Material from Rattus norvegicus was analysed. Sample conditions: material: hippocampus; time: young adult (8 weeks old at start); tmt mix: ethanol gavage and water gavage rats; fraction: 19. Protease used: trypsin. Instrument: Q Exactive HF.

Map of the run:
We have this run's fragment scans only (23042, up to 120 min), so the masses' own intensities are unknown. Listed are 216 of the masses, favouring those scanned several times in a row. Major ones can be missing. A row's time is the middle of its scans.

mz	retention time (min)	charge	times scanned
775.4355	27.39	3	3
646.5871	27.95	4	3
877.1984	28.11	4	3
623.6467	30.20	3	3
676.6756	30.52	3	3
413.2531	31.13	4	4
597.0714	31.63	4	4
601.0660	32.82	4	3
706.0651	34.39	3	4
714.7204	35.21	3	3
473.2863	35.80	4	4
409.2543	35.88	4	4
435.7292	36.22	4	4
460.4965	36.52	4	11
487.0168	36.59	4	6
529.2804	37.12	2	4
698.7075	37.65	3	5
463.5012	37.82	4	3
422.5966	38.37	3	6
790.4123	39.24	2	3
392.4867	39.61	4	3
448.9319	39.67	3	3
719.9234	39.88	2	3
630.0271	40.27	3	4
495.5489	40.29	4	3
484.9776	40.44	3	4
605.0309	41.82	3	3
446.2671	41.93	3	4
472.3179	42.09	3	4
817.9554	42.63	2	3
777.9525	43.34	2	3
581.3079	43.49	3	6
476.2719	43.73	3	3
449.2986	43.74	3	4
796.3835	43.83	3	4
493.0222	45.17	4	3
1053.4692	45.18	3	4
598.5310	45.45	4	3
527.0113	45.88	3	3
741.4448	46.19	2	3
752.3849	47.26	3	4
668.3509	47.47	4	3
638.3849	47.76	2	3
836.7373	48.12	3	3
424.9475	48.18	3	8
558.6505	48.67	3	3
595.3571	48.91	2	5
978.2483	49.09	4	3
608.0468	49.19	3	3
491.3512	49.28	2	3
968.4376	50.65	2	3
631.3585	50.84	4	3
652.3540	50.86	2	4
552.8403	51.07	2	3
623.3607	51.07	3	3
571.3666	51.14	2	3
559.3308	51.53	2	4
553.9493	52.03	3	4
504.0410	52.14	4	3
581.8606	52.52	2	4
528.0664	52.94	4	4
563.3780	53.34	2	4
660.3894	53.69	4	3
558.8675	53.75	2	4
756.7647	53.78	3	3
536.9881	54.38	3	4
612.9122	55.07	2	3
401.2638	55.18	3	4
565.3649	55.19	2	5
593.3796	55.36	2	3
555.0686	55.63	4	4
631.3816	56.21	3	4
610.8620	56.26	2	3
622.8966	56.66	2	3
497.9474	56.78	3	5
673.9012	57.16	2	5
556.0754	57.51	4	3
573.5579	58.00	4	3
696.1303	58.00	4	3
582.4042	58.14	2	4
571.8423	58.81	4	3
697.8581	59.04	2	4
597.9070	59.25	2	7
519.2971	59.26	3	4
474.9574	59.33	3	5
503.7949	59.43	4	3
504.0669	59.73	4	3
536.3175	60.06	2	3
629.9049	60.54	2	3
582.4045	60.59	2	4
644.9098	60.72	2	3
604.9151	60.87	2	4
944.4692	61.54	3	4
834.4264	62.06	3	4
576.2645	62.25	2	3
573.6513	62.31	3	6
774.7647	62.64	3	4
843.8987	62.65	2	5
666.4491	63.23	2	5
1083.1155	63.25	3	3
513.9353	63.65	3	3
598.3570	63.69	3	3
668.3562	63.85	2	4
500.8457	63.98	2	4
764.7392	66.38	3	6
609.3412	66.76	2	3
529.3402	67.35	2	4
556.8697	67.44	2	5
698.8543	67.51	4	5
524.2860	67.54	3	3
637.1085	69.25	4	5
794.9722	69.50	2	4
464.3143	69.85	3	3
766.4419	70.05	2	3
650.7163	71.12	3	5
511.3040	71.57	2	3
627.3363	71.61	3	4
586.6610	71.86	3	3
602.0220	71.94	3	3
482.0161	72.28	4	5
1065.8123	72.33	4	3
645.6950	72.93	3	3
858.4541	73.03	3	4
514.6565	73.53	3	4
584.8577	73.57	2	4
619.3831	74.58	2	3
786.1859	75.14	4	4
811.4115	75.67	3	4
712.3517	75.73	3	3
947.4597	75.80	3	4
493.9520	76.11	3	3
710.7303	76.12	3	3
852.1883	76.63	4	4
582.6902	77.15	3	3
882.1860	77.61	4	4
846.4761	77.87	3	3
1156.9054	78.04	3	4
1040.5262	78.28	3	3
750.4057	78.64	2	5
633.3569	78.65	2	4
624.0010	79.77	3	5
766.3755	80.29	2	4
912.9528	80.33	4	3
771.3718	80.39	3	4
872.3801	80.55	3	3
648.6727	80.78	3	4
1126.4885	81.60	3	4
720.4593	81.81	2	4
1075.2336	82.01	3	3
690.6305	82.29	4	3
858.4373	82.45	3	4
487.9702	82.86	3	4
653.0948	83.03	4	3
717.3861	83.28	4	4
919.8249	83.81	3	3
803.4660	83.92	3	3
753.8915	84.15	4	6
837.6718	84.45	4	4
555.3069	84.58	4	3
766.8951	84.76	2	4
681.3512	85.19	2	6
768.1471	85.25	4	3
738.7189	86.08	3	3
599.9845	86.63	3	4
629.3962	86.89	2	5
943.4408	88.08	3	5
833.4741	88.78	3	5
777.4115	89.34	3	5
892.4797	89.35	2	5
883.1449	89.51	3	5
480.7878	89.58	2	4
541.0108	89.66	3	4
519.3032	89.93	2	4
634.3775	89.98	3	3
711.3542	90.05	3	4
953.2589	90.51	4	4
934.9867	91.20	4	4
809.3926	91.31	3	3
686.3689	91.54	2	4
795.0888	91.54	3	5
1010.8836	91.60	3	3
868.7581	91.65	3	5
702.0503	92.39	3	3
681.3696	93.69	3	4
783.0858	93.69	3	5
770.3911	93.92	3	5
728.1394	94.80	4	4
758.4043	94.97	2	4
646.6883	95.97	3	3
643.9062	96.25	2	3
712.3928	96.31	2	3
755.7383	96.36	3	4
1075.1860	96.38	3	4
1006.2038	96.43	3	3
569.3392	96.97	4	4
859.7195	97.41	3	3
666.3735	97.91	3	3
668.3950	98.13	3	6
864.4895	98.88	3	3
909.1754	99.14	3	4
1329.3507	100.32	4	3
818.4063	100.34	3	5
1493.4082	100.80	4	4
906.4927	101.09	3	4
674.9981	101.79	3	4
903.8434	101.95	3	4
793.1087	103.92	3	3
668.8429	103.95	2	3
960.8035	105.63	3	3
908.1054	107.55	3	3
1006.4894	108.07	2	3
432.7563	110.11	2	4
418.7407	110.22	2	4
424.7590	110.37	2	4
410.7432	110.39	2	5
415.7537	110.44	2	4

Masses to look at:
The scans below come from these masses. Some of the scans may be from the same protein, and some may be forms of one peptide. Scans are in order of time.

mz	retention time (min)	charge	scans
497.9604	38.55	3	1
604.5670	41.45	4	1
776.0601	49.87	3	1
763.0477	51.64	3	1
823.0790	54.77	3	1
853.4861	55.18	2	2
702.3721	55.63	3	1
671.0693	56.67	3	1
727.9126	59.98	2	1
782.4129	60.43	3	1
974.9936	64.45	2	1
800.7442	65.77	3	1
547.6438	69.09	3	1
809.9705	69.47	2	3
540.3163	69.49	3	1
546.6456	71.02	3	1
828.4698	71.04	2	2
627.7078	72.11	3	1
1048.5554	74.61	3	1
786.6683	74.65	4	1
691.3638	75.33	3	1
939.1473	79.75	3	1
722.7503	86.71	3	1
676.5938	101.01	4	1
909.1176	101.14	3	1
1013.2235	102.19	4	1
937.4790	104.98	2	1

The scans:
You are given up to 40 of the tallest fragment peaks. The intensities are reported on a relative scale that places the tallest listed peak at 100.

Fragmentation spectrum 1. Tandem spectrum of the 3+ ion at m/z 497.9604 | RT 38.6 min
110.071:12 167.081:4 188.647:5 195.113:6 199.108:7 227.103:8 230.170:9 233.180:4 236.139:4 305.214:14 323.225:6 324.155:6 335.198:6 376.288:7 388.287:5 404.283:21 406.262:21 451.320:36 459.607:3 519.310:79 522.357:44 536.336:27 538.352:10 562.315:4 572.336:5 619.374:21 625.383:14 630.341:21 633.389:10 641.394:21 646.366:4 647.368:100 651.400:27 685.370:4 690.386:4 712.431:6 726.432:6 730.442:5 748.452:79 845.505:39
Shortlist:
1) [+304.2071]-VDQPPEAK[+304.2071] | 99%
Source protein: Heat shock protein 105 kDa (Hsph1, Q66HA8)
Assignments: 195.113 is internal PP, 199.108 is internal PE-CO, 227.103 is internal PE, 305.214 is cleaved tag, 324.155 is internal PPE, 376.288 is a1, 404.283 is b1, 451.320 is y1, 519.310 is b2, 522.357 is y2, 619.374 is a3, 630.341 is b3-NH3, 633.389 is y3-H2O, 647.368 is b3, 651.400 is y3, 730.442 is y4-H2O, 748.452 is y4, 845.505 is y5

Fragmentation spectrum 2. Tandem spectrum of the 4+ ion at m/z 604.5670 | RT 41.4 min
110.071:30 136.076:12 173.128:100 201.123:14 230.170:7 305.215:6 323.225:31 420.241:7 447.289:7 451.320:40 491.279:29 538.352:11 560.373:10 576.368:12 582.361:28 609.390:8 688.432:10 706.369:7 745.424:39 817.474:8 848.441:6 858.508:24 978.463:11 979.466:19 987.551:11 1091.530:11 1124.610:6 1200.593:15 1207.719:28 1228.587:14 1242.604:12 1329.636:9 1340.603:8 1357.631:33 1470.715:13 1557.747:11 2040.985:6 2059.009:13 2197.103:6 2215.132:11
Shortlist:
1) [+304.2071]-SLDGASVNENHEIYMK[+304.2071] | 90%
Source protein: Erythrocyte membrane protein band 4.1-like 3 (Epb41l3, A6KF70)
Assignments: 110.071 is immonium H, 136.076 is immonium Y, 305.215 is cleaved tag, 451.320 is y1, 582.361 is y2, 745.424 is y3, 858.508 is y4, 987.551 is y5, 1124.610 is y6, 1557.747 is b12

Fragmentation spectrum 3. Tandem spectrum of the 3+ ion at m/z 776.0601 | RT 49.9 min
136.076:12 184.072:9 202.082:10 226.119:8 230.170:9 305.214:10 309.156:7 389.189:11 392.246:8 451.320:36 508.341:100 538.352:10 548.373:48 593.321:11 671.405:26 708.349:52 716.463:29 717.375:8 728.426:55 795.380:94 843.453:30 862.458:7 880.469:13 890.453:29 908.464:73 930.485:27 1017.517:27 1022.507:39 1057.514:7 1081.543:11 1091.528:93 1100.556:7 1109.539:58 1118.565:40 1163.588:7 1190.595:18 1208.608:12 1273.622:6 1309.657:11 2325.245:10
Shortlist:
1) [+304.2071]-SSNDSLNSVTSSDGYGK[+304.2071] | 99%
Source protein: Adenomatous polyposis coli protein (Apc, P70478)
Assignments: 136.076 is immonium Y, 184.072 is internal SN-H2O, 202.082 is internal SN, 305.214 is cleaved tag, 392.246 is b1, 451.320 is y1, 508.341 is y2, 593.321 is b3, 671.405 is y3, 708.349 is b4, 728.426 is y4, 795.380 is b5, 843.453 is y5, 880.469 is a6, 890.453 is b6-H2O, 908.464 is b6, 930.485 is y6, 1017.517 is y7, 1022.507 is b7, 1081.543 is a8, 1091.528 is b8-H2O, 1100.556 is y8-H2O, 1109.539 is b8, 1118.565 is y8, 1163.588 is prec++, 1190.595 is b9-H2O, 1208.608 is b9, 1309.657 is b10

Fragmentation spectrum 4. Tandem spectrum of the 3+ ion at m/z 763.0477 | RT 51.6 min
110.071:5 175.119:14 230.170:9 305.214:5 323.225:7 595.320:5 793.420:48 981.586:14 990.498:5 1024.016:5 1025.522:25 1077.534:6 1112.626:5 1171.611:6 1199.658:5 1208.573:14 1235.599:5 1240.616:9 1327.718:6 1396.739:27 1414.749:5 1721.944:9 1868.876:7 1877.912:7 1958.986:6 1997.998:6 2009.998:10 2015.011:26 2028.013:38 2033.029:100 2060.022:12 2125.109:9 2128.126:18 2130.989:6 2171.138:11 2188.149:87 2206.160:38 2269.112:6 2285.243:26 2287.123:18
Shortlist:
1) [+304.2071]-EK[+304.2071]DMSQS[+79.9663]PTSSFVR | 98%
Source protein: Dedicator of cytokinesis 10 (Dock10, A0ABK0KZN9)
Assignments: 175.119 is y1, 305.214 is cleaved tag, 595.320 is y5, 793.420 is y7, 981.586 is b3, 990.498 is y9-H3PO4, 1077.534 is y10-H3PO4, 1112.626 is b4, 1199.658 is b5, 1208.573 is y11-H3PO4, 1327.718 is b6, 1396.739 is b7-H3PO4, 2287.123 is prec

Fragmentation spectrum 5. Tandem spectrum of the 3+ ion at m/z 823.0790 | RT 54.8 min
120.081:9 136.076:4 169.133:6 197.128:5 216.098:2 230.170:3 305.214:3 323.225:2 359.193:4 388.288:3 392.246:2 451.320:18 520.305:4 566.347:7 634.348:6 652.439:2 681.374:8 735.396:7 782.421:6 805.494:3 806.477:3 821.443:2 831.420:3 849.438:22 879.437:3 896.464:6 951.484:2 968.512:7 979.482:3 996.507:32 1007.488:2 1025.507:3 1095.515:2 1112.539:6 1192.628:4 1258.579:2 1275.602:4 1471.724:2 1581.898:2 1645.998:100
Shortlist:
1) [+304.2071]-SQNTNFPVYSENTDDK[+304.2071] | 99%
Source protein: Adenomatous polyposis coli protein (Apc, P70478)
Assignments: 120.081 is immonium F, 136.076 is immonium Y, 169.133 is internal PV-CO, 197.128 is internal PV, 216.098 is internal NT, 305.214 is cleaved tag, 392.246 is b1, 451.320 is y1, 520.305 is b2, 566.347 is y2, 634.348 is b3, 681.374 is y3, 735.396 is b4, 782.421 is y4, 821.443 is a5, 831.420 is b5-H2O, 849.438 is b5, 879.437 is y5-NH3, 896.464 is y5, 968.512 is a6, 979.482 is b6-NH3, 996.507 is b6, 1007.488 is y6-H2O, 1025.507 is y6, 1095.515 is y7-NH3, 1112.539 is y7, 1192.628 is b8, 1258.579 is y8-NH3, 1275.602 is y8, 1471.724 is y10

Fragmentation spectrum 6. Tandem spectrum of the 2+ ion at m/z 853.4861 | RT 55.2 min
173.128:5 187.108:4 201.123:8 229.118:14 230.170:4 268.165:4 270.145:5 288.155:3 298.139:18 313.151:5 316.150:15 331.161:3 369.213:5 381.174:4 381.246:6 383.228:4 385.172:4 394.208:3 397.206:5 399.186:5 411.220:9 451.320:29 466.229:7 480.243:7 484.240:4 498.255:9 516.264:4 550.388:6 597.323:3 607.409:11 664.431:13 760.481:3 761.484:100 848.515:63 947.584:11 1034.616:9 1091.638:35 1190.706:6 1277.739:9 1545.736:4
Shortlist:
1) VESISVGSVSPGGVK[+304.2071] | 99%
Source protein: Erythrocyte membrane protein band 4.1-like 3 (Epb41l3, A6KF70)
Assignments: 187.108 is internal SV, 201.123 is a2, 229.118 is b2, 288.155 is a3, 298.139 is b3-H2O, 316.150 is b3, 331.161 is internal SVGS, 411.220 is b4-H2O, 451.320 is y1, 498.255 is b5-H2O, 516.264 is b5, 550.388 is y2, 597.323 is b6-H2O, 607.409 is y3, 664.431 is y4, 761.484 is y5, 848.515 is y6, 947.584 is y7, 1034.616 is y8, 1091.638 is y9, 1190.706 is y10, 1277.739 is y11

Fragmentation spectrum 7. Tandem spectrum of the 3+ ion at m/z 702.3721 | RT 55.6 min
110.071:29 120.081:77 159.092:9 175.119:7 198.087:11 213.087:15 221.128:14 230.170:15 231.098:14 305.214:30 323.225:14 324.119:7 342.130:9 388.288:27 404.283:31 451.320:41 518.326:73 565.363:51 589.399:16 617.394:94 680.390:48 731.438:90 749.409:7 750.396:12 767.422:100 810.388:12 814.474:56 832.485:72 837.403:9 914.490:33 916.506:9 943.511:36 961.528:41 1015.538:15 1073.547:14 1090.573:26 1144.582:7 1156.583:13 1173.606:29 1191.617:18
Shortlist:
1) [+304.2071]-VNVNTEETFSDNK[+304.2071] | 99%
Source protein: Adenomatous polyposis coli protein (Apc, P70478)
Assignments: 120.081 is immonium F, 213.087 is internal TE-H2O, 231.098 is internal TE, 305.214 is cleaved tag, 404.283 is b1, 451.320 is y1, 518.326 is b2, 565.363 is y2, 589.399 is a3, 617.394 is b3, 680.390 is y3, 731.438 is b4, 749.409 is y4-H2O, 750.396 is y4-NH3, 767.422 is y4, 814.474 is b5-H2O, 832.485 is b5, 914.490 is y5, 943.511 is b6-H2O, 961.528 is b6, 1015.538 is y6, 1073.547 is b7-NH3, 1090.573 is b7, 1144.582 is y7, 1173.606 is b8-H2O, 1191.617 is b8

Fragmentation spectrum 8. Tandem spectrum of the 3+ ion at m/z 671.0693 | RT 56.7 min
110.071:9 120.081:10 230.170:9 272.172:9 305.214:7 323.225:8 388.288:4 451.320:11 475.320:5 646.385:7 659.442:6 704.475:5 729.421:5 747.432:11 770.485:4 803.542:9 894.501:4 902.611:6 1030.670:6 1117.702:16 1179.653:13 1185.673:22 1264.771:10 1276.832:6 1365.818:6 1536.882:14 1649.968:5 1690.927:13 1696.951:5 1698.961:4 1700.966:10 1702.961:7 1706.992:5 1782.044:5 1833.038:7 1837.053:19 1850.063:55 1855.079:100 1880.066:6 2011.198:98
Shortlist:
1) [+304.2071]-GIGNTFSQVVK[+304.2071]PR | 99%
Source protein: G-patch domain and KOW motifs-containing protein (Gpkow, G3V8Z3)
Assignments: 120.081 is immonium F, 272.172 is y2, 305.214 is cleaved tag, 475.320 is b2, 646.385 is b4, 704.475 is y3, 729.421 is b5-H2O, 747.432 is b5, 803.542 is y4, 894.501 is b6, 902.611 is y5, 1030.670 is y6, 1117.702 is y7, 1264.771 is y8, 1365.818 is y9, 1536.882 is y11, 1649.968 is y12, 2011.198 is prec

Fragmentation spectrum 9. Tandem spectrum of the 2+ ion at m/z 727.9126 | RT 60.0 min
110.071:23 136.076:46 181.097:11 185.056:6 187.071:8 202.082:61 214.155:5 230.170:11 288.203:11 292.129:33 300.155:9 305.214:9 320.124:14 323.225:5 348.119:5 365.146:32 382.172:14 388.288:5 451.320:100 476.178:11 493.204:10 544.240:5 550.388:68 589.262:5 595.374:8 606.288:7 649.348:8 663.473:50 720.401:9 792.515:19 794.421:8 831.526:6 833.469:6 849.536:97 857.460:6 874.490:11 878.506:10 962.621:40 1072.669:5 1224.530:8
Shortlist:
1) SNYQLGELVK[+304.2071] | 99%
Source protein: Exportin 7 (Xpo7, A0A0G2JWA3)
Assignments: 136.076 is immonium Y, 185.056 is b2-NH3, 187.071 is internal GE, 202.082 is b2, 292.129 is internal YQ, 300.155 is internal LGE, 305.214 is cleaved tag, 348.119 is b3-NH3, 365.146 is b3, 451.320 is y1, 476.178 is b4-NH3, 493.204 is b4, 550.388 is y2, 589.262 is b5-NH3, 606.288 is b5, 663.473 is y3, 792.515 is y4, 831.526 is y5-H2O, 849.536 is y5, 962.621 is y6, 1072.669 is y7-H2O

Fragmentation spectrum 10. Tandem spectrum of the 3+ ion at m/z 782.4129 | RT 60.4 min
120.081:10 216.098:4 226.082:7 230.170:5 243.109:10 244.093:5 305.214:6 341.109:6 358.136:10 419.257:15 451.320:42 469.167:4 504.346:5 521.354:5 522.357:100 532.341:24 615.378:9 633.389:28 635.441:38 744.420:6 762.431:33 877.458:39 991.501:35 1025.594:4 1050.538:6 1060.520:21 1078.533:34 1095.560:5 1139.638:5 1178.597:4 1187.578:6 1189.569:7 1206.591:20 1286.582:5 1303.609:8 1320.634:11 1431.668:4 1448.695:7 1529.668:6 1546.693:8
Shortlist:
1) [+304.2071]-NLTEDNSQNQDFIAK[+304.2071] | 99%
Source protein: Ataxin-10 (Atxn10, Q9ER24)
Assignments: 120.081 is immonium F, 216.098 is internal SQ, 243.109 is internal QN, 244.093 is internal QD, 305.214 is cleaved tag, 358.136 is internal NQD, 419.257 is b1, 451.320 is y1, 504.346 is a2, 522.357 is y2, 532.341 is b2, 615.378 is b3-H2O, 633.389 is b3, 635.441 is y3, 744.420 is b4-H2O, 762.431 is b4, 877.458 is b5, 991.501 is b6, 1025.594 is y6, 1050.538 is a7, 1060.520 is b7-H2O, 1078.533 is b7, 1139.638 is y7, 1178.597 is a8, 1189.569 is b8-NH3, 1206.591 is b8, 1303.609 is b9-NH3, 1320.634 is b9, 1431.668 is b10-NH3, 1448.695 is b10, 1546.693 is b11-NH3

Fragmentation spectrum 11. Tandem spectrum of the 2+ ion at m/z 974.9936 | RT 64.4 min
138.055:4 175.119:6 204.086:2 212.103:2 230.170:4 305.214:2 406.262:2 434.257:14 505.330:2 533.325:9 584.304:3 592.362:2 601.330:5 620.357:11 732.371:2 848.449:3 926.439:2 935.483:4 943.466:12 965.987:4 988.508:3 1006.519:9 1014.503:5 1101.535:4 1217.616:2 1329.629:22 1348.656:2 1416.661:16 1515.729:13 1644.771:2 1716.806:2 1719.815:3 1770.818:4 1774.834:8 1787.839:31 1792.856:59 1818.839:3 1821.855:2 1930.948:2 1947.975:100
Shortlist:
1) [+304.2071]-EVSPMSAPNMPSIER | 99%
Source protein: Voltage-dependent R-type calcium channel subunit alpha-1E (Cacna1e, Q07652)
Assignments: 175.119 is y1, 212.103 is internal PN, 305.214 is cleaved tag, 406.262 is a1, 434.257 is b1, 505.330 is a2, 533.325 is b2, 584.304 is y5-NH3, 592.362 is a3, 601.330 is y5, 620.357 is b3, 732.371 is y6, 848.449 is b5, 926.439 is y8-NH3, 935.483 is b6, 943.466 is y8, 965.987 is prec-H2O++, 988.508 is b7-H2O, 1006.519 is b7, 1014.503 is y9, 1101.535 is y10, 1217.616 is b9, 1329.629 is y12, 1348.656 is b10, 1416.661 is y13, 1515.729 is y14

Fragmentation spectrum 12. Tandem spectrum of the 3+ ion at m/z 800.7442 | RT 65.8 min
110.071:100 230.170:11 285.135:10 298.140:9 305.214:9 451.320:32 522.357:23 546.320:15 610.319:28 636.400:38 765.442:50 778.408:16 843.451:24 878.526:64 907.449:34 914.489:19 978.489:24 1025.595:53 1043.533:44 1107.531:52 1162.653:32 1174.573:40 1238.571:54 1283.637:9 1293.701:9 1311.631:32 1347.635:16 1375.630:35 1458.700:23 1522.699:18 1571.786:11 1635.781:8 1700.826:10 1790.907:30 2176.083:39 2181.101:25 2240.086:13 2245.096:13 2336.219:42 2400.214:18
Shortlist:
1) [+304.2071]-GM[+15.9949]TPAEAEMHFLENAK[+304.2071] | 99%
Source protein: Erythrocyte membrane protein band 4.1-like 3 (Epb41l3, A6KF70)
Assignments: 110.071 is immonium H, 285.135 is internal HF, 298.140 is internal PAE, 305.214 is cleaved tag, 451.320 is y1, 522.357 is y2, 546.320 is b3-CH4SO, 610.319 is b3, 636.400 is y3, 765.442 is y4, 778.408 is b5, 843.451 is b6-CH4SO, 878.526 is y5, 907.449 is b6, 914.489 is b7-CH4SO, 978.489 is b7, 1025.595 is y6, 1043.533 is b8-CH4SO, 1107.531 is b8, 1162.653 is y7, 1174.573 is b9-CH4SO, 1238.571 is b9, 1293.701 is y8, 1311.631 is b10-CH4SO, 1347.635 is a10, 1375.630 is b10, 1458.700 is b11-CH4SO, 1522.699 is b11, 1571.786 is b12-CH4SO, 1635.781 is b12, 1700.826 is b13-CH4SO, 1790.907 is y13, 2400.214 is prec

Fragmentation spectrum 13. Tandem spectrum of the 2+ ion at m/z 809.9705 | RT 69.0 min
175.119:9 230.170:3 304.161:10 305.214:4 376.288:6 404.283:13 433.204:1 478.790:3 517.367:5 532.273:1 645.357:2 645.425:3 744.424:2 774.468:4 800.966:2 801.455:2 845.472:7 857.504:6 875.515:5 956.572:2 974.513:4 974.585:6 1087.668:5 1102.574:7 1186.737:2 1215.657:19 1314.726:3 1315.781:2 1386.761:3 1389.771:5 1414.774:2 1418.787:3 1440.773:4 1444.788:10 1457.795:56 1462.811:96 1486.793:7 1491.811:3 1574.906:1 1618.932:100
Shortlist:
1) [+304.2071]-VLQETVLVEER | 99%
Source protein: Erythrocyte membrane protein band 4.1-like 3 (Epb41l3, A6KF70)
Assignments: 175.119 is y1, 304.161 is y2, 305.214 is cleaved tag, 376.288 is a1, 404.283 is b1, 433.204 is y3, 517.367 is b2, 532.273 is y4, 645.357 is y5, 645.425 is b3, 744.424 is y6, 774.468 is b4, 800.966 is prec-H2O++, 801.455 is prec-NH3++, 845.472 is y7, 857.504 is b5-H2O, 875.515 is b5, 956.572 is b6-H2O, 974.513 is y8, 974.585 is b6, 1087.668 is b7, 1102.574 is y9, 1186.737 is b8, 1215.657 is y10, 1315.781 is b9, 1618.932 is prec

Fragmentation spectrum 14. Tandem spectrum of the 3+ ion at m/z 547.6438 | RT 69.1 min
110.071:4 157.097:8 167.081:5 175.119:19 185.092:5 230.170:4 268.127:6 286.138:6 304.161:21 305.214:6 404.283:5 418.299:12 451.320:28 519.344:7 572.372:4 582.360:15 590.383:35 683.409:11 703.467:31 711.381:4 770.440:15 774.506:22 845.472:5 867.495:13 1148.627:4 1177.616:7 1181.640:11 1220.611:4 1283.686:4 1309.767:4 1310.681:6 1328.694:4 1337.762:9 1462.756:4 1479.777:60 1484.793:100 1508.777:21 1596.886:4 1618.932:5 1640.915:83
Shortlist:
1) [+304.2071]-VLQETVLVEER with a sodium ion in place of a proton (+21.982 Da) (unlocalised) | 40%
Source protein: Erythrocyte membrane protein band 4.1-like 3 (Epb41l3, A6KF70), if the peptide is right
Assignments: 175.119 is y1, 304.161 is y2, 305.214 is cleaved tag, 404.283 is b1, 845.472 is y7, 1220.611 is y10-NH3, 1309.767 is a9, 1337.762 is b9, 1640.915 is prec

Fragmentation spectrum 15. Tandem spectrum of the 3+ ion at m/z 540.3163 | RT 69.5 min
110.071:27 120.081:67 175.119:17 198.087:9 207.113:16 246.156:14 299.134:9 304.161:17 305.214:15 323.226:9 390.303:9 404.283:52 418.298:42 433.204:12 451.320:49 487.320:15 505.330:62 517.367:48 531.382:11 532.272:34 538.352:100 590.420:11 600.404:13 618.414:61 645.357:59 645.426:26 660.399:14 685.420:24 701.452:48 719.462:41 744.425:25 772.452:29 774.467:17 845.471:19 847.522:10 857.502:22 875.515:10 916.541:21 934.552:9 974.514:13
Same neutral mass as scan 13, at another charge and at about the same time. Recurring here: that scan's y1, y2, y3, y4, y5, y6, y7 and y8.
Shortlist:
1) [+304.2071]-VLQETVLVEER | 99%
Source protein: Erythrocyte membrane protein band 4.1-like 3 (Epb41l3, A6KF70)
Assignments: 175.119 is y1, 304.161 is y2, 305.214 is cleaved tag, 404.283 is b1, 433.204 is y3, 517.367 is b2, 532.272 is y4, 645.357 is y5, 645.426 is b3, 744.425 is y6, 774.467 is b4, 845.471 is y7, 847.522 is a5, 857.502 is b5-H2O, 875.515 is b5, 974.514 is y8

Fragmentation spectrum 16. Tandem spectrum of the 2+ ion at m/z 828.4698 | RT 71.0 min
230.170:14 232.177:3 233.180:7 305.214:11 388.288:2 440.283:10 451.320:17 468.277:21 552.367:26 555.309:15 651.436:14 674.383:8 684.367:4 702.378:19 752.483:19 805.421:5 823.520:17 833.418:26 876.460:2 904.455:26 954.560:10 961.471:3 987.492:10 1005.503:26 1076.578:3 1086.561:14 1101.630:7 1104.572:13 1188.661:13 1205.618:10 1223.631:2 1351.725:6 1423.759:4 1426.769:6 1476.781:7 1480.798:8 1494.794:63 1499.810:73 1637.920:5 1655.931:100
Shortlist:
1) [+304.2071]-YSFMATVTK[+304.2071] | 99%
Source protein: Adenosylhomocysteinase-like 1 (Ahcyl1, A0A8L2UQN5)
Assignments: 305.214 is cleaved tag, 440.283 is a1, 451.320 is y1, 468.277 is b1, 552.367 is y2, 555.309 is b2, 651.436 is y3, 674.383 is a3, 684.367 is b3-H2O, 702.378 is b3, 752.483 is y4, 805.421 is a4, 823.520 is y5, 833.418 is b4, 876.460 is a5, 904.455 is b5, 954.560 is y6, 987.492 is b6-H2O, 1005.503 is b6, 1076.578 is a7, 1086.561 is b7-H2O, 1101.630 is y7, 1104.572 is b7, 1188.661 is y8, 1205.618 is b8, 1655.931 is prec

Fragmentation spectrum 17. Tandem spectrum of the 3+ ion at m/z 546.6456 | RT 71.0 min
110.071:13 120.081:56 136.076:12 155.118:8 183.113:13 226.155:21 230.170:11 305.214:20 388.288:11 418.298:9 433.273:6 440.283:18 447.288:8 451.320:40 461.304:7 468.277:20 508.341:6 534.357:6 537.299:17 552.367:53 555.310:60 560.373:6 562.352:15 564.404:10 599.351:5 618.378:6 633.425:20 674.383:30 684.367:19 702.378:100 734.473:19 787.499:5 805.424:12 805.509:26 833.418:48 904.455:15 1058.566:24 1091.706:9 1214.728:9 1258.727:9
Compared with scan 16, this peptide measures about 18.01 Da lighter. The peaks in common include scan 16's b1, b2, b3, b4, b5, y1 and y2. Shifted by that mass: that scan's y4 to 734.473, y5 to 805.509.
Shortlist:
1) [+304.2071]-YSFMAT[-18.0106]VTK[+304.2071] | 60%
2) [+304.2071]-YSFMATVT[-18.0106]K[+304.2071] | 5%
Positional isomers that this scan does not fully resolve.
Source protein: Adenosylhomocysteinase-like 1 (Ahcyl1, A0A8L2UQN5), if the peptide is right
Assignments (top candidate): 120.081 is immonium F, 136.076 is immonium Y, 155.118 is internal T[-18.0106]V-CO, 183.113 is internal T[-18.0106]V, 305.214 is cleaved tag, 440.283 is a1, 451.320 is y1, 468.277 is b1, 534.357 is y2-H2O, 537.299 is b2-H2O, 552.367 is y2, 555.310 is b2, 633.425 is y3-H2O, 674.383 is a3, 684.367 is b3-H2O, 702.378 is b3, 734.473 is y4, 787.499 is y5-H2O, 805.424 is a4, 805.509 is y5, 833.418 is b4, 904.455 is b5

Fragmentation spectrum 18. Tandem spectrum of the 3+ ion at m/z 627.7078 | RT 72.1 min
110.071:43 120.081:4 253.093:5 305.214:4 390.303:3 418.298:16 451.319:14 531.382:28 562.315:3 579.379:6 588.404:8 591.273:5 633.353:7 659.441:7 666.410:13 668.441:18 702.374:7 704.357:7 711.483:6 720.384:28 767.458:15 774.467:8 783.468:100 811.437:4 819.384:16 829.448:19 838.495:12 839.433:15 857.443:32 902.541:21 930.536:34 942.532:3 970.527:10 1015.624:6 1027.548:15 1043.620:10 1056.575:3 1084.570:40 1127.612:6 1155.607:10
Shortlist:
1) [+304.2071]-LLHN[+0.9840]FLATSQK[+304.2071] | 99%
Source protein: Acyl-CoA thioesterase 9 (Acot9, F7ETS0)
Assignments: 110.071 is immonium H, 120.081 is immonium F, 253.093 is internal HN[+0.9840], 305.214 is cleaved tag, 390.303 is a1, 418.298 is b1, 451.319 is y1, 531.382 is b2, 579.379 is y2, 666.410 is y3, 668.441 is b3, 767.458 is y4, 783.468 is b4, 838.495 is y5, 902.541 is a5, 930.536 is b5, 1015.624 is a6, 1043.620 is b6

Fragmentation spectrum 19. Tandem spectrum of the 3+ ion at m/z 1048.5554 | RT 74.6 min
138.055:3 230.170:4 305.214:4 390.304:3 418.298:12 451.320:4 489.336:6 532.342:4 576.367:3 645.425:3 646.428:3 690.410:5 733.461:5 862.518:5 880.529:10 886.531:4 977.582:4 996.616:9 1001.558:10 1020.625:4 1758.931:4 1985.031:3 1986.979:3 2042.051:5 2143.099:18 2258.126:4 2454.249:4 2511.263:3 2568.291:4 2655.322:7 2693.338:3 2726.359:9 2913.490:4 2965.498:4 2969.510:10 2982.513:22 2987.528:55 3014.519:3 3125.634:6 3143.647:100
Shortlist:
1) [+304.2071]-LASGGPVDTGPEYQQEVDRELFK[+304.2071] | 99%
Source protein: ATP synthase peripheral stalk subunit F6, mitochondrial (Atp5pf, P21571)
Assignments: 305.214 is cleaved tag, 390.304 is a1, 418.298 is b1, 451.320 is y1, 489.336 is b2, 576.367 is b3, 690.410 is b5, 886.531 is b7, 996.616 is y5, 1001.558 is b8, 1758.931 is y11, 1985.031 is y13, 2042.051 is y14, 2143.099 is y15, 2258.126 is y16, 2454.249 is y18, 2511.263 is y19, 2568.291 is y20, 2655.322 is y21, 2693.338 is b22, 2726.359 is y22, 3143.647 is prec

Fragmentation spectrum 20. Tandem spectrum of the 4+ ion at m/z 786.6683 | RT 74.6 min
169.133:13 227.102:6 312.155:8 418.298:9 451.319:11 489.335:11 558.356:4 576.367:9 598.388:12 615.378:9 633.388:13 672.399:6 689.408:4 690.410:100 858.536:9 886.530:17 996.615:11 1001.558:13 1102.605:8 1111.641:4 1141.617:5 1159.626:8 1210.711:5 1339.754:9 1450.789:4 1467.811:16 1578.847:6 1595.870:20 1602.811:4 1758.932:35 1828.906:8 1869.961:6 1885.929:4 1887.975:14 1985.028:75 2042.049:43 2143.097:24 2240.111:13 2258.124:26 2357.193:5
The same neutral mass as scan 19, at another charge and at about the same time. The peaks in common include that scan's b8, y1, y5, y11, y13, y14, y15 and y16.
Shortlist:
1) [+304.2071]-LASGGPVDTGPEYQQEVDRELFK[+304.2071] | 99%
Source protein: ATP synthase peripheral stalk subunit F6, mitochondrial (Atp5pf, P21571)
Assignments: 227.102 is internal PE, 312.155 is internal PVD, 418.298 is b1, 451.319 is y1, 489.335 is b2, 558.356 is b3-H2O, 576.367 is b3, 598.388 is y2, 615.378 is b4-H2O, 633.388 is b4, 672.399 is b5-H2O, 690.410 is b5, 858.536 is a7, 886.530 is b7, 996.615 is y5, 1001.558 is b8, 1102.605 is b9, 1111.641 is y6, 1141.617 is b10-H2O, 1159.626 is b10, 1210.711 is y7, 1339.754 is y8, 1450.789 is y9-NH3, 1467.811 is y9, 1578.847 is y10-NH3, 1595.870 is y10, 1758.932 is y11, 1869.961 is y12-H2O, 1887.975 is y12, 1985.028 is y13, 2042.049 is y14, 2143.097 is y15, 2240.111 is y16-H2O, 2258.124 is y16, 2357.193 is y17

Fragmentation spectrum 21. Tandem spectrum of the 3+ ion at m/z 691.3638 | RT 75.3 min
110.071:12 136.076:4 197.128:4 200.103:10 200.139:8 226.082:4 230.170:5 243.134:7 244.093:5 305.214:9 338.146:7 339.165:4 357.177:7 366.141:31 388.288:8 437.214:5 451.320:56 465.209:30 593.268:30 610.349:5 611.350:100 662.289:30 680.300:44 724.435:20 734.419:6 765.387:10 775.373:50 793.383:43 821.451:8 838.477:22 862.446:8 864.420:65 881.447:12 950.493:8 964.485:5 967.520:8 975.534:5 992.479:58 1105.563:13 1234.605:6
Shortlist:
1) [+42.0106]-ADHVQSLAQLENLC[+57.0215]K[+304.2071] | 99%
Source protein: Exportin 7 (Xpo7, A0A0G2JWA3)
Assignments: 110.071 is immonium H, 200.103 is internal AQ, 226.082 is internal EN-H2O, 243.134 is internal LE, 244.093 is internal EN, 305.214 is cleaved tag, 338.146 is a3, 339.165 is internal LEN-H2O, 357.177 is internal LEN, 366.141 is b3, 437.214 is a4, 451.320 is y1, 465.209 is b4, 593.268 is b5, 611.350 is y2, 662.289 is b6-H2O, 680.300 is b6, 724.435 is y3, 765.387 is a7, 775.373 is b7-H2O, 793.383 is b7, 821.451 is y4-NH3, 838.477 is y4, 864.420 is b8, 950.493 is y5-NH3, 964.485 is a9, 967.520 is y5, 992.479 is b9, 1105.563 is b10, 1234.605 is b11

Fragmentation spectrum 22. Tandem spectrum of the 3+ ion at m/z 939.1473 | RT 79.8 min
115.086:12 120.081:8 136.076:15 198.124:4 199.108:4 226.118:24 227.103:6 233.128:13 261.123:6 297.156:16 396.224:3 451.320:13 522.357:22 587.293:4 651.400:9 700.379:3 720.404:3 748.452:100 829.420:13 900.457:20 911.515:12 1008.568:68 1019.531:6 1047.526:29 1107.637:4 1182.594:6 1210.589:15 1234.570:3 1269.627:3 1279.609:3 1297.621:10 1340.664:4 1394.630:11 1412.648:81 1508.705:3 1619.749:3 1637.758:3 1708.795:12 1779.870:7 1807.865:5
Shortlist:
1) RGPFELEAFYSDPQAVPYPEAK[+304.2071] | 99%
Source protein: Heat shock protein 105 kDa (Hsph1, Q66HA8)
Assignments: 120.081 is immonium F, 136.076 is immonium Y, 198.124 is internal PQ-CO, 199.108 is internal PE-CO, 226.118 is internal PQ, 227.103 is internal PE, 233.128 is internal PY-CO, 261.123 is internal PY, 297.156 is internal PQA, 396.224 is internal PQAV, 451.320 is y1, 522.357 is y2, 587.293 is b5, 651.400 is y3, 700.379 is b6, 748.452 is y4, 829.420 is b7, 900.457 is b8, 911.515 is y5, 1008.568 is y6, 1019.531 is a9, 1047.526 is b9, 1107.637 is y7, 1182.594 is a10, 1210.589 is b10, 1269.627 is a11, 1279.609 is b11-H2O, 1297.621 is b11, 1394.630 is b12-H2O, 1412.648 is b12, 1619.749 is b14-H2O, 1637.758 is b14, 1708.795 is b15, 1779.870 is a16, 1807.865 is b16

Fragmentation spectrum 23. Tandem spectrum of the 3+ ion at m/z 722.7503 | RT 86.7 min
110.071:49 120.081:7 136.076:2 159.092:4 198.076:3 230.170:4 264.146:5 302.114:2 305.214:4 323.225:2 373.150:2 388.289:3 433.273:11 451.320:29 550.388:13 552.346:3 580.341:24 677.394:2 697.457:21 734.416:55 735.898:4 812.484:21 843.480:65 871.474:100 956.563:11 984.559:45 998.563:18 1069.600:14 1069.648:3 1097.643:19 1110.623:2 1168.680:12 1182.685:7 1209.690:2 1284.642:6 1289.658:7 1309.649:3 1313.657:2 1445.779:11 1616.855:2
Shortlist:
1) [+304.2071]-QFPGHLLAWDFVK[+304.2071] | 99%
Source protein: Leucyl-cystinyl aminopeptidase (Lnpep, P97629)
Assignments: 110.071 is immonium H, 120.081 is immonium F, 159.092 is immonium W, 302.114 is internal WD, 305.214 is cleaved tag, 373.150 is internal AWD, 433.273 is b1, 451.320 is y1, 550.388 is y2, 552.346 is a2, 580.341 is b2, 677.394 is b3, 697.457 is y3, 734.416 is b4, 812.484 is y4, 843.480 is a5, 871.474 is b5, 956.563 is a6, 984.559 is b6, 998.563 is y5, 1069.600 is y6, 1069.648 is a7, 1097.643 is b7, 1168.680 is b8, 1182.685 is y7, 1616.855 is b11

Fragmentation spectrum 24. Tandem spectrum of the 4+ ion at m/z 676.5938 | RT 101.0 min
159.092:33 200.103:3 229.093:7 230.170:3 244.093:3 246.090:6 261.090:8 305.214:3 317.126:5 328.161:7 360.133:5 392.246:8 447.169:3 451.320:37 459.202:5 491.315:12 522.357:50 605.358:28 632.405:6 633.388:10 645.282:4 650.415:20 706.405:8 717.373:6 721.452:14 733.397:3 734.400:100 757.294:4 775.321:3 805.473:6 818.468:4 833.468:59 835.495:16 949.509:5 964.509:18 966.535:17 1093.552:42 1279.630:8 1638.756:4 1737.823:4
Shortlist:
1) [+304.2071]-SVNEVMEWMNNVMNAQAK[+304.2071] | 99%
Source protein: Heat shock protein 105 kDa (Hsph1, Q66HA8)
Assignments: 159.092 is immonium W, 200.103 is internal AQ, 229.093 is internal NN, 244.093 is internal NE, 246.090 is internal MN, 261.090 is internal ME, 305.214 is cleaved tag, 317.126 is internal MNA, 328.161 is internal NNV, 360.133 is internal MNN, 392.246 is b1, 447.169 is internal MEW, 451.320 is y1, 459.202 is internal MNNV, 491.315 is b2, 522.357 is y2, 605.358 is b3, 632.405 is y3-H2O, 633.388 is y3-NH3, 650.415 is y3, 706.405 is a4, 717.373 is b4-NH3, 721.452 is y4, 734.400 is b4, 805.473 is a5, 818.468 is y5-NH3, 833.468 is b5, 835.495 is y5, 949.509 is y6-NH3, 964.509 is b6, 966.535 is y6, 1093.552 is b7, 1279.630 is b8, 1638.756 is b11, 1737.823 is b12

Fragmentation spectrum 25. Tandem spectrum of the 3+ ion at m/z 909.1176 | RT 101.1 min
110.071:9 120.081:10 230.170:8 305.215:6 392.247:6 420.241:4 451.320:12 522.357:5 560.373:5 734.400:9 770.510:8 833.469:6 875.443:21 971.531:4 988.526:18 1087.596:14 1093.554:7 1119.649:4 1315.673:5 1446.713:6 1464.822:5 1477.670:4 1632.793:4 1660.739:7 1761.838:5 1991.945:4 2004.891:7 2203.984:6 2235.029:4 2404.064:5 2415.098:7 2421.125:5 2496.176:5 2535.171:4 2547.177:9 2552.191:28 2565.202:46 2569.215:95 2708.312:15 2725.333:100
Shortlist: no reliable match

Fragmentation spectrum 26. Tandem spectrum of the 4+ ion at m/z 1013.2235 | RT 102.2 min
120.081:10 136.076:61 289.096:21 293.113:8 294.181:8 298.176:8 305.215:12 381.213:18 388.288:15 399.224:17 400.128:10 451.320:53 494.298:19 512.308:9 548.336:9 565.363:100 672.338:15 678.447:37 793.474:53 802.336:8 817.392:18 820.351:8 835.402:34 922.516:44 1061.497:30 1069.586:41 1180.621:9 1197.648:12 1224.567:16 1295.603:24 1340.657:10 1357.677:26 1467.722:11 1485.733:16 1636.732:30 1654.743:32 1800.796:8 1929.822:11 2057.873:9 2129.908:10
Shortlist:
1) SPLTIC[+57.0215]YPEYAGSNTYEEAAAYIQC[+57.0215]QFEDLNK[+304.2071] | 99%
Source protein: Guanine nucleotide-binding protein G(i) subunit alpha-1 (Gnai1, P10824)
Assignments: 120.081 is immonium F, 136.076 is immonium Y, 289.096 is internal QC[+57.0215], 293.113 is internal EY, 298.176 is b3, 305.215 is cleaved tag, 381.213 is b4-H2O, 399.224 is b4, 451.320 is y1, 494.298 is b5-H2O, 512.308 is b5, 548.336 is y2-NH3, 565.363 is y2, 672.338 is b6, 678.447 is y3, 793.474 is y4, 817.392 is b7-H2O, 835.402 is b7, 922.516 is y5, 1061.497 is b9, 1069.586 is y6, 1180.621 is y7-NH3, 1197.648 is y7, 1224.567 is b10, 1295.603 is b11, 1340.657 is y8-NH3, 1357.677 is y8, 1467.722 is y9-H2O, 1485.733 is y9, 1636.732 is b15-H2O, 1654.743 is b15, 1929.822 is b17-NH3, 2057.873 is b18-H2O, 2129.908 is b19-NH3

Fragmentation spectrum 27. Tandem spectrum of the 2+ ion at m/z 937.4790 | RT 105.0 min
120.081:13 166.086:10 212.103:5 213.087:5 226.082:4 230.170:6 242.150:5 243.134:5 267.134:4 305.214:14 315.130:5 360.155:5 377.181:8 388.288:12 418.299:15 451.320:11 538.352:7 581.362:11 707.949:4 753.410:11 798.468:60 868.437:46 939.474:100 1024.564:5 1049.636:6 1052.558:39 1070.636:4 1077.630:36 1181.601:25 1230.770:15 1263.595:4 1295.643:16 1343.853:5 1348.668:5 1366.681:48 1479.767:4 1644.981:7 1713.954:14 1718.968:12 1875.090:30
Shortlist:
1) [+304.2071]-LYGDDALENALQTF | 99%
Source protein: Exportin 7 (Xpo7, A0A0G2JWA3)
Assignments: 120.081 is immonium F, 166.086 is y1, 242.150 is internal LQ, 243.134 is internal LE, 267.134 is y2, 305.214 is cleaved tag, 315.130 is internal ENA, 377.181 is y3-H2O, 418.299 is b1, 581.362 is b2, 753.410 is b4, 868.437 is b5, 939.474 is b6, 1024.564 is a7, 1052.558 is b7, 1181.601 is b8, 1295.643 is b9, 1348.668 is b10-H2O, 1366.681 is b10, 1479.767 is b11

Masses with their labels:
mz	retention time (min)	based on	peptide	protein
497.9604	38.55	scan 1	[+304.2071]-VDQPPEAK[+304.2071]	Hsph1
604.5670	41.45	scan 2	[+304.2071]-SLDGASVNENHEIYMK[+304.2071]	Epb41l3
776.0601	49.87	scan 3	[+304.2071]-SSNDSLNSVTSSDGYGK[+304.2071]	Apc
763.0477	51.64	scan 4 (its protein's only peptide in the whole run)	[+304.2071]-EK[+304.2071]DMSQS[+79.9663]PTSSFVR	Dock10 (rests on one peptide)
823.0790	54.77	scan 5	[+304.2071]-SQNTNFPVYSENTDDK[+304.2071]	Apc
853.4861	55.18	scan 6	VESISVGSVSPGGVK[+304.2071]	Epb41l3
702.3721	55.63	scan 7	[+304.2071]-VNVNTEETFSDNK[+304.2071]	Apc
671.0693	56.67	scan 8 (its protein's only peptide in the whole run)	[+304.2071]-GIGNTFSQVVK[+304.2071]PR	Gpkow (rests on one peptide)
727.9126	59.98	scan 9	SNYQLGELVK[+304.2071]	Xpo7
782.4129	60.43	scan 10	[+304.2071]-NLTEDNSQNQDFIAK[+304.2071]	Atxn10
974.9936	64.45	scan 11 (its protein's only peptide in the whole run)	[+304.2071]-EVSPMSAPNMPSIER	Cacna1e (rests on one peptide)
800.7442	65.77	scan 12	[+304.2071]-GM[+15.9949]TPAEAEMHFLENAK[+304.2071]	Epb41l3
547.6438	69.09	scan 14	[+304.2071]-VLQETVLVEER with a sodium ion in place of a proton (+21.982 Da) (unlocalised) (only a guess)	Epb41l3, if the peptide is right
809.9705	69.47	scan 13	[+304.2071]-VLQETVLVEER	Epb41l3
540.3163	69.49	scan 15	[+304.2071]-VLQETVLVEER	Epb41l3
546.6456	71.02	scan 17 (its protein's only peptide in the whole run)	[+304.2071]-YSFMAT[-18.0106]VTK[+304.2071] (uncertain)	Ahcyl1, if the peptide is right (rests on one peptide)
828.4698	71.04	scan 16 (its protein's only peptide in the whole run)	[+304.2071]-YSFMATVTK[+304.2071]	Ahcyl1 (rests on one peptide)
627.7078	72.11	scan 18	[+304.2071]-LLHN[+0.9840]FLATSQK[+304.2071]	Acot9
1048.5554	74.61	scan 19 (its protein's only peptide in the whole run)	[+304.2071]-LASGGPVDTGPEYQQEVDRELFK[+304.2071]	Atp5pf (rests on one peptide)
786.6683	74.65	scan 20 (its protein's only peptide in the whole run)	[+304.2071]-LASGGPVDTGPEYQQEVDRELFK[+304.2071]	Atp5pf (rests on one peptide)
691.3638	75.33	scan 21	[+42.0106]-ADHVQSLAQLENLC[+57.0215]K[+304.2071]	Xpo7
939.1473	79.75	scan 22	RGPFELEAFYSDPQAVPYPEAK[+304.2071]	Hsph1
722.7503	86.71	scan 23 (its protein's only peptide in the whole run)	[+304.2071]-QFPGHLLAWDFVK[+304.2071]	Lnpep (rests on one peptide)
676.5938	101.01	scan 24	[+304.2071]-SVNEVMEWMNNVMNAQAK[+304.2071]	Hsph1
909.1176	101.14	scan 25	not assigned	-
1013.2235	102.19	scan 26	SPLTIC[+57.0215]YPEYAGSNTYEEAAAYIQC[+57.0215]QFEDLNK[+304.2071]	Gnai1
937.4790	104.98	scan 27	[+304.2071]-LYGDDALENALQTF	Xpo7

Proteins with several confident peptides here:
- Scans 1, 22 and 24: 3 peptides of Heat shock protein 105 kDa (Hsph1, Q66HA8). These scans cover residues 437-458, 579-586 and 755-772 of its 858 residues.
- Scans 2, 6, 12, 13 and 15: 4 peptides of Erythrocyte membrane protein band 4.1-like 3 (Epb41l3, A6KF70). These scans cover residues 279-294, 446-461, 867-877 and 971-985 of its 1105 residues. Scan 14 may belong here too.
- Scans 3, 5 and 7: 3 peptides of Adenomatous polyposis coli protein (Apc, P70478). These scans cover residues 957-973, 1068-1083 and 1795-1807 of its 2842 residues.
- Scans 9, 21 and 27: 3 peptides of Exportin 7 (Xpo7, A0A0G2JWA3). These scans cover residues 2-16, 339-348 and 856-869 of its 1088 residues.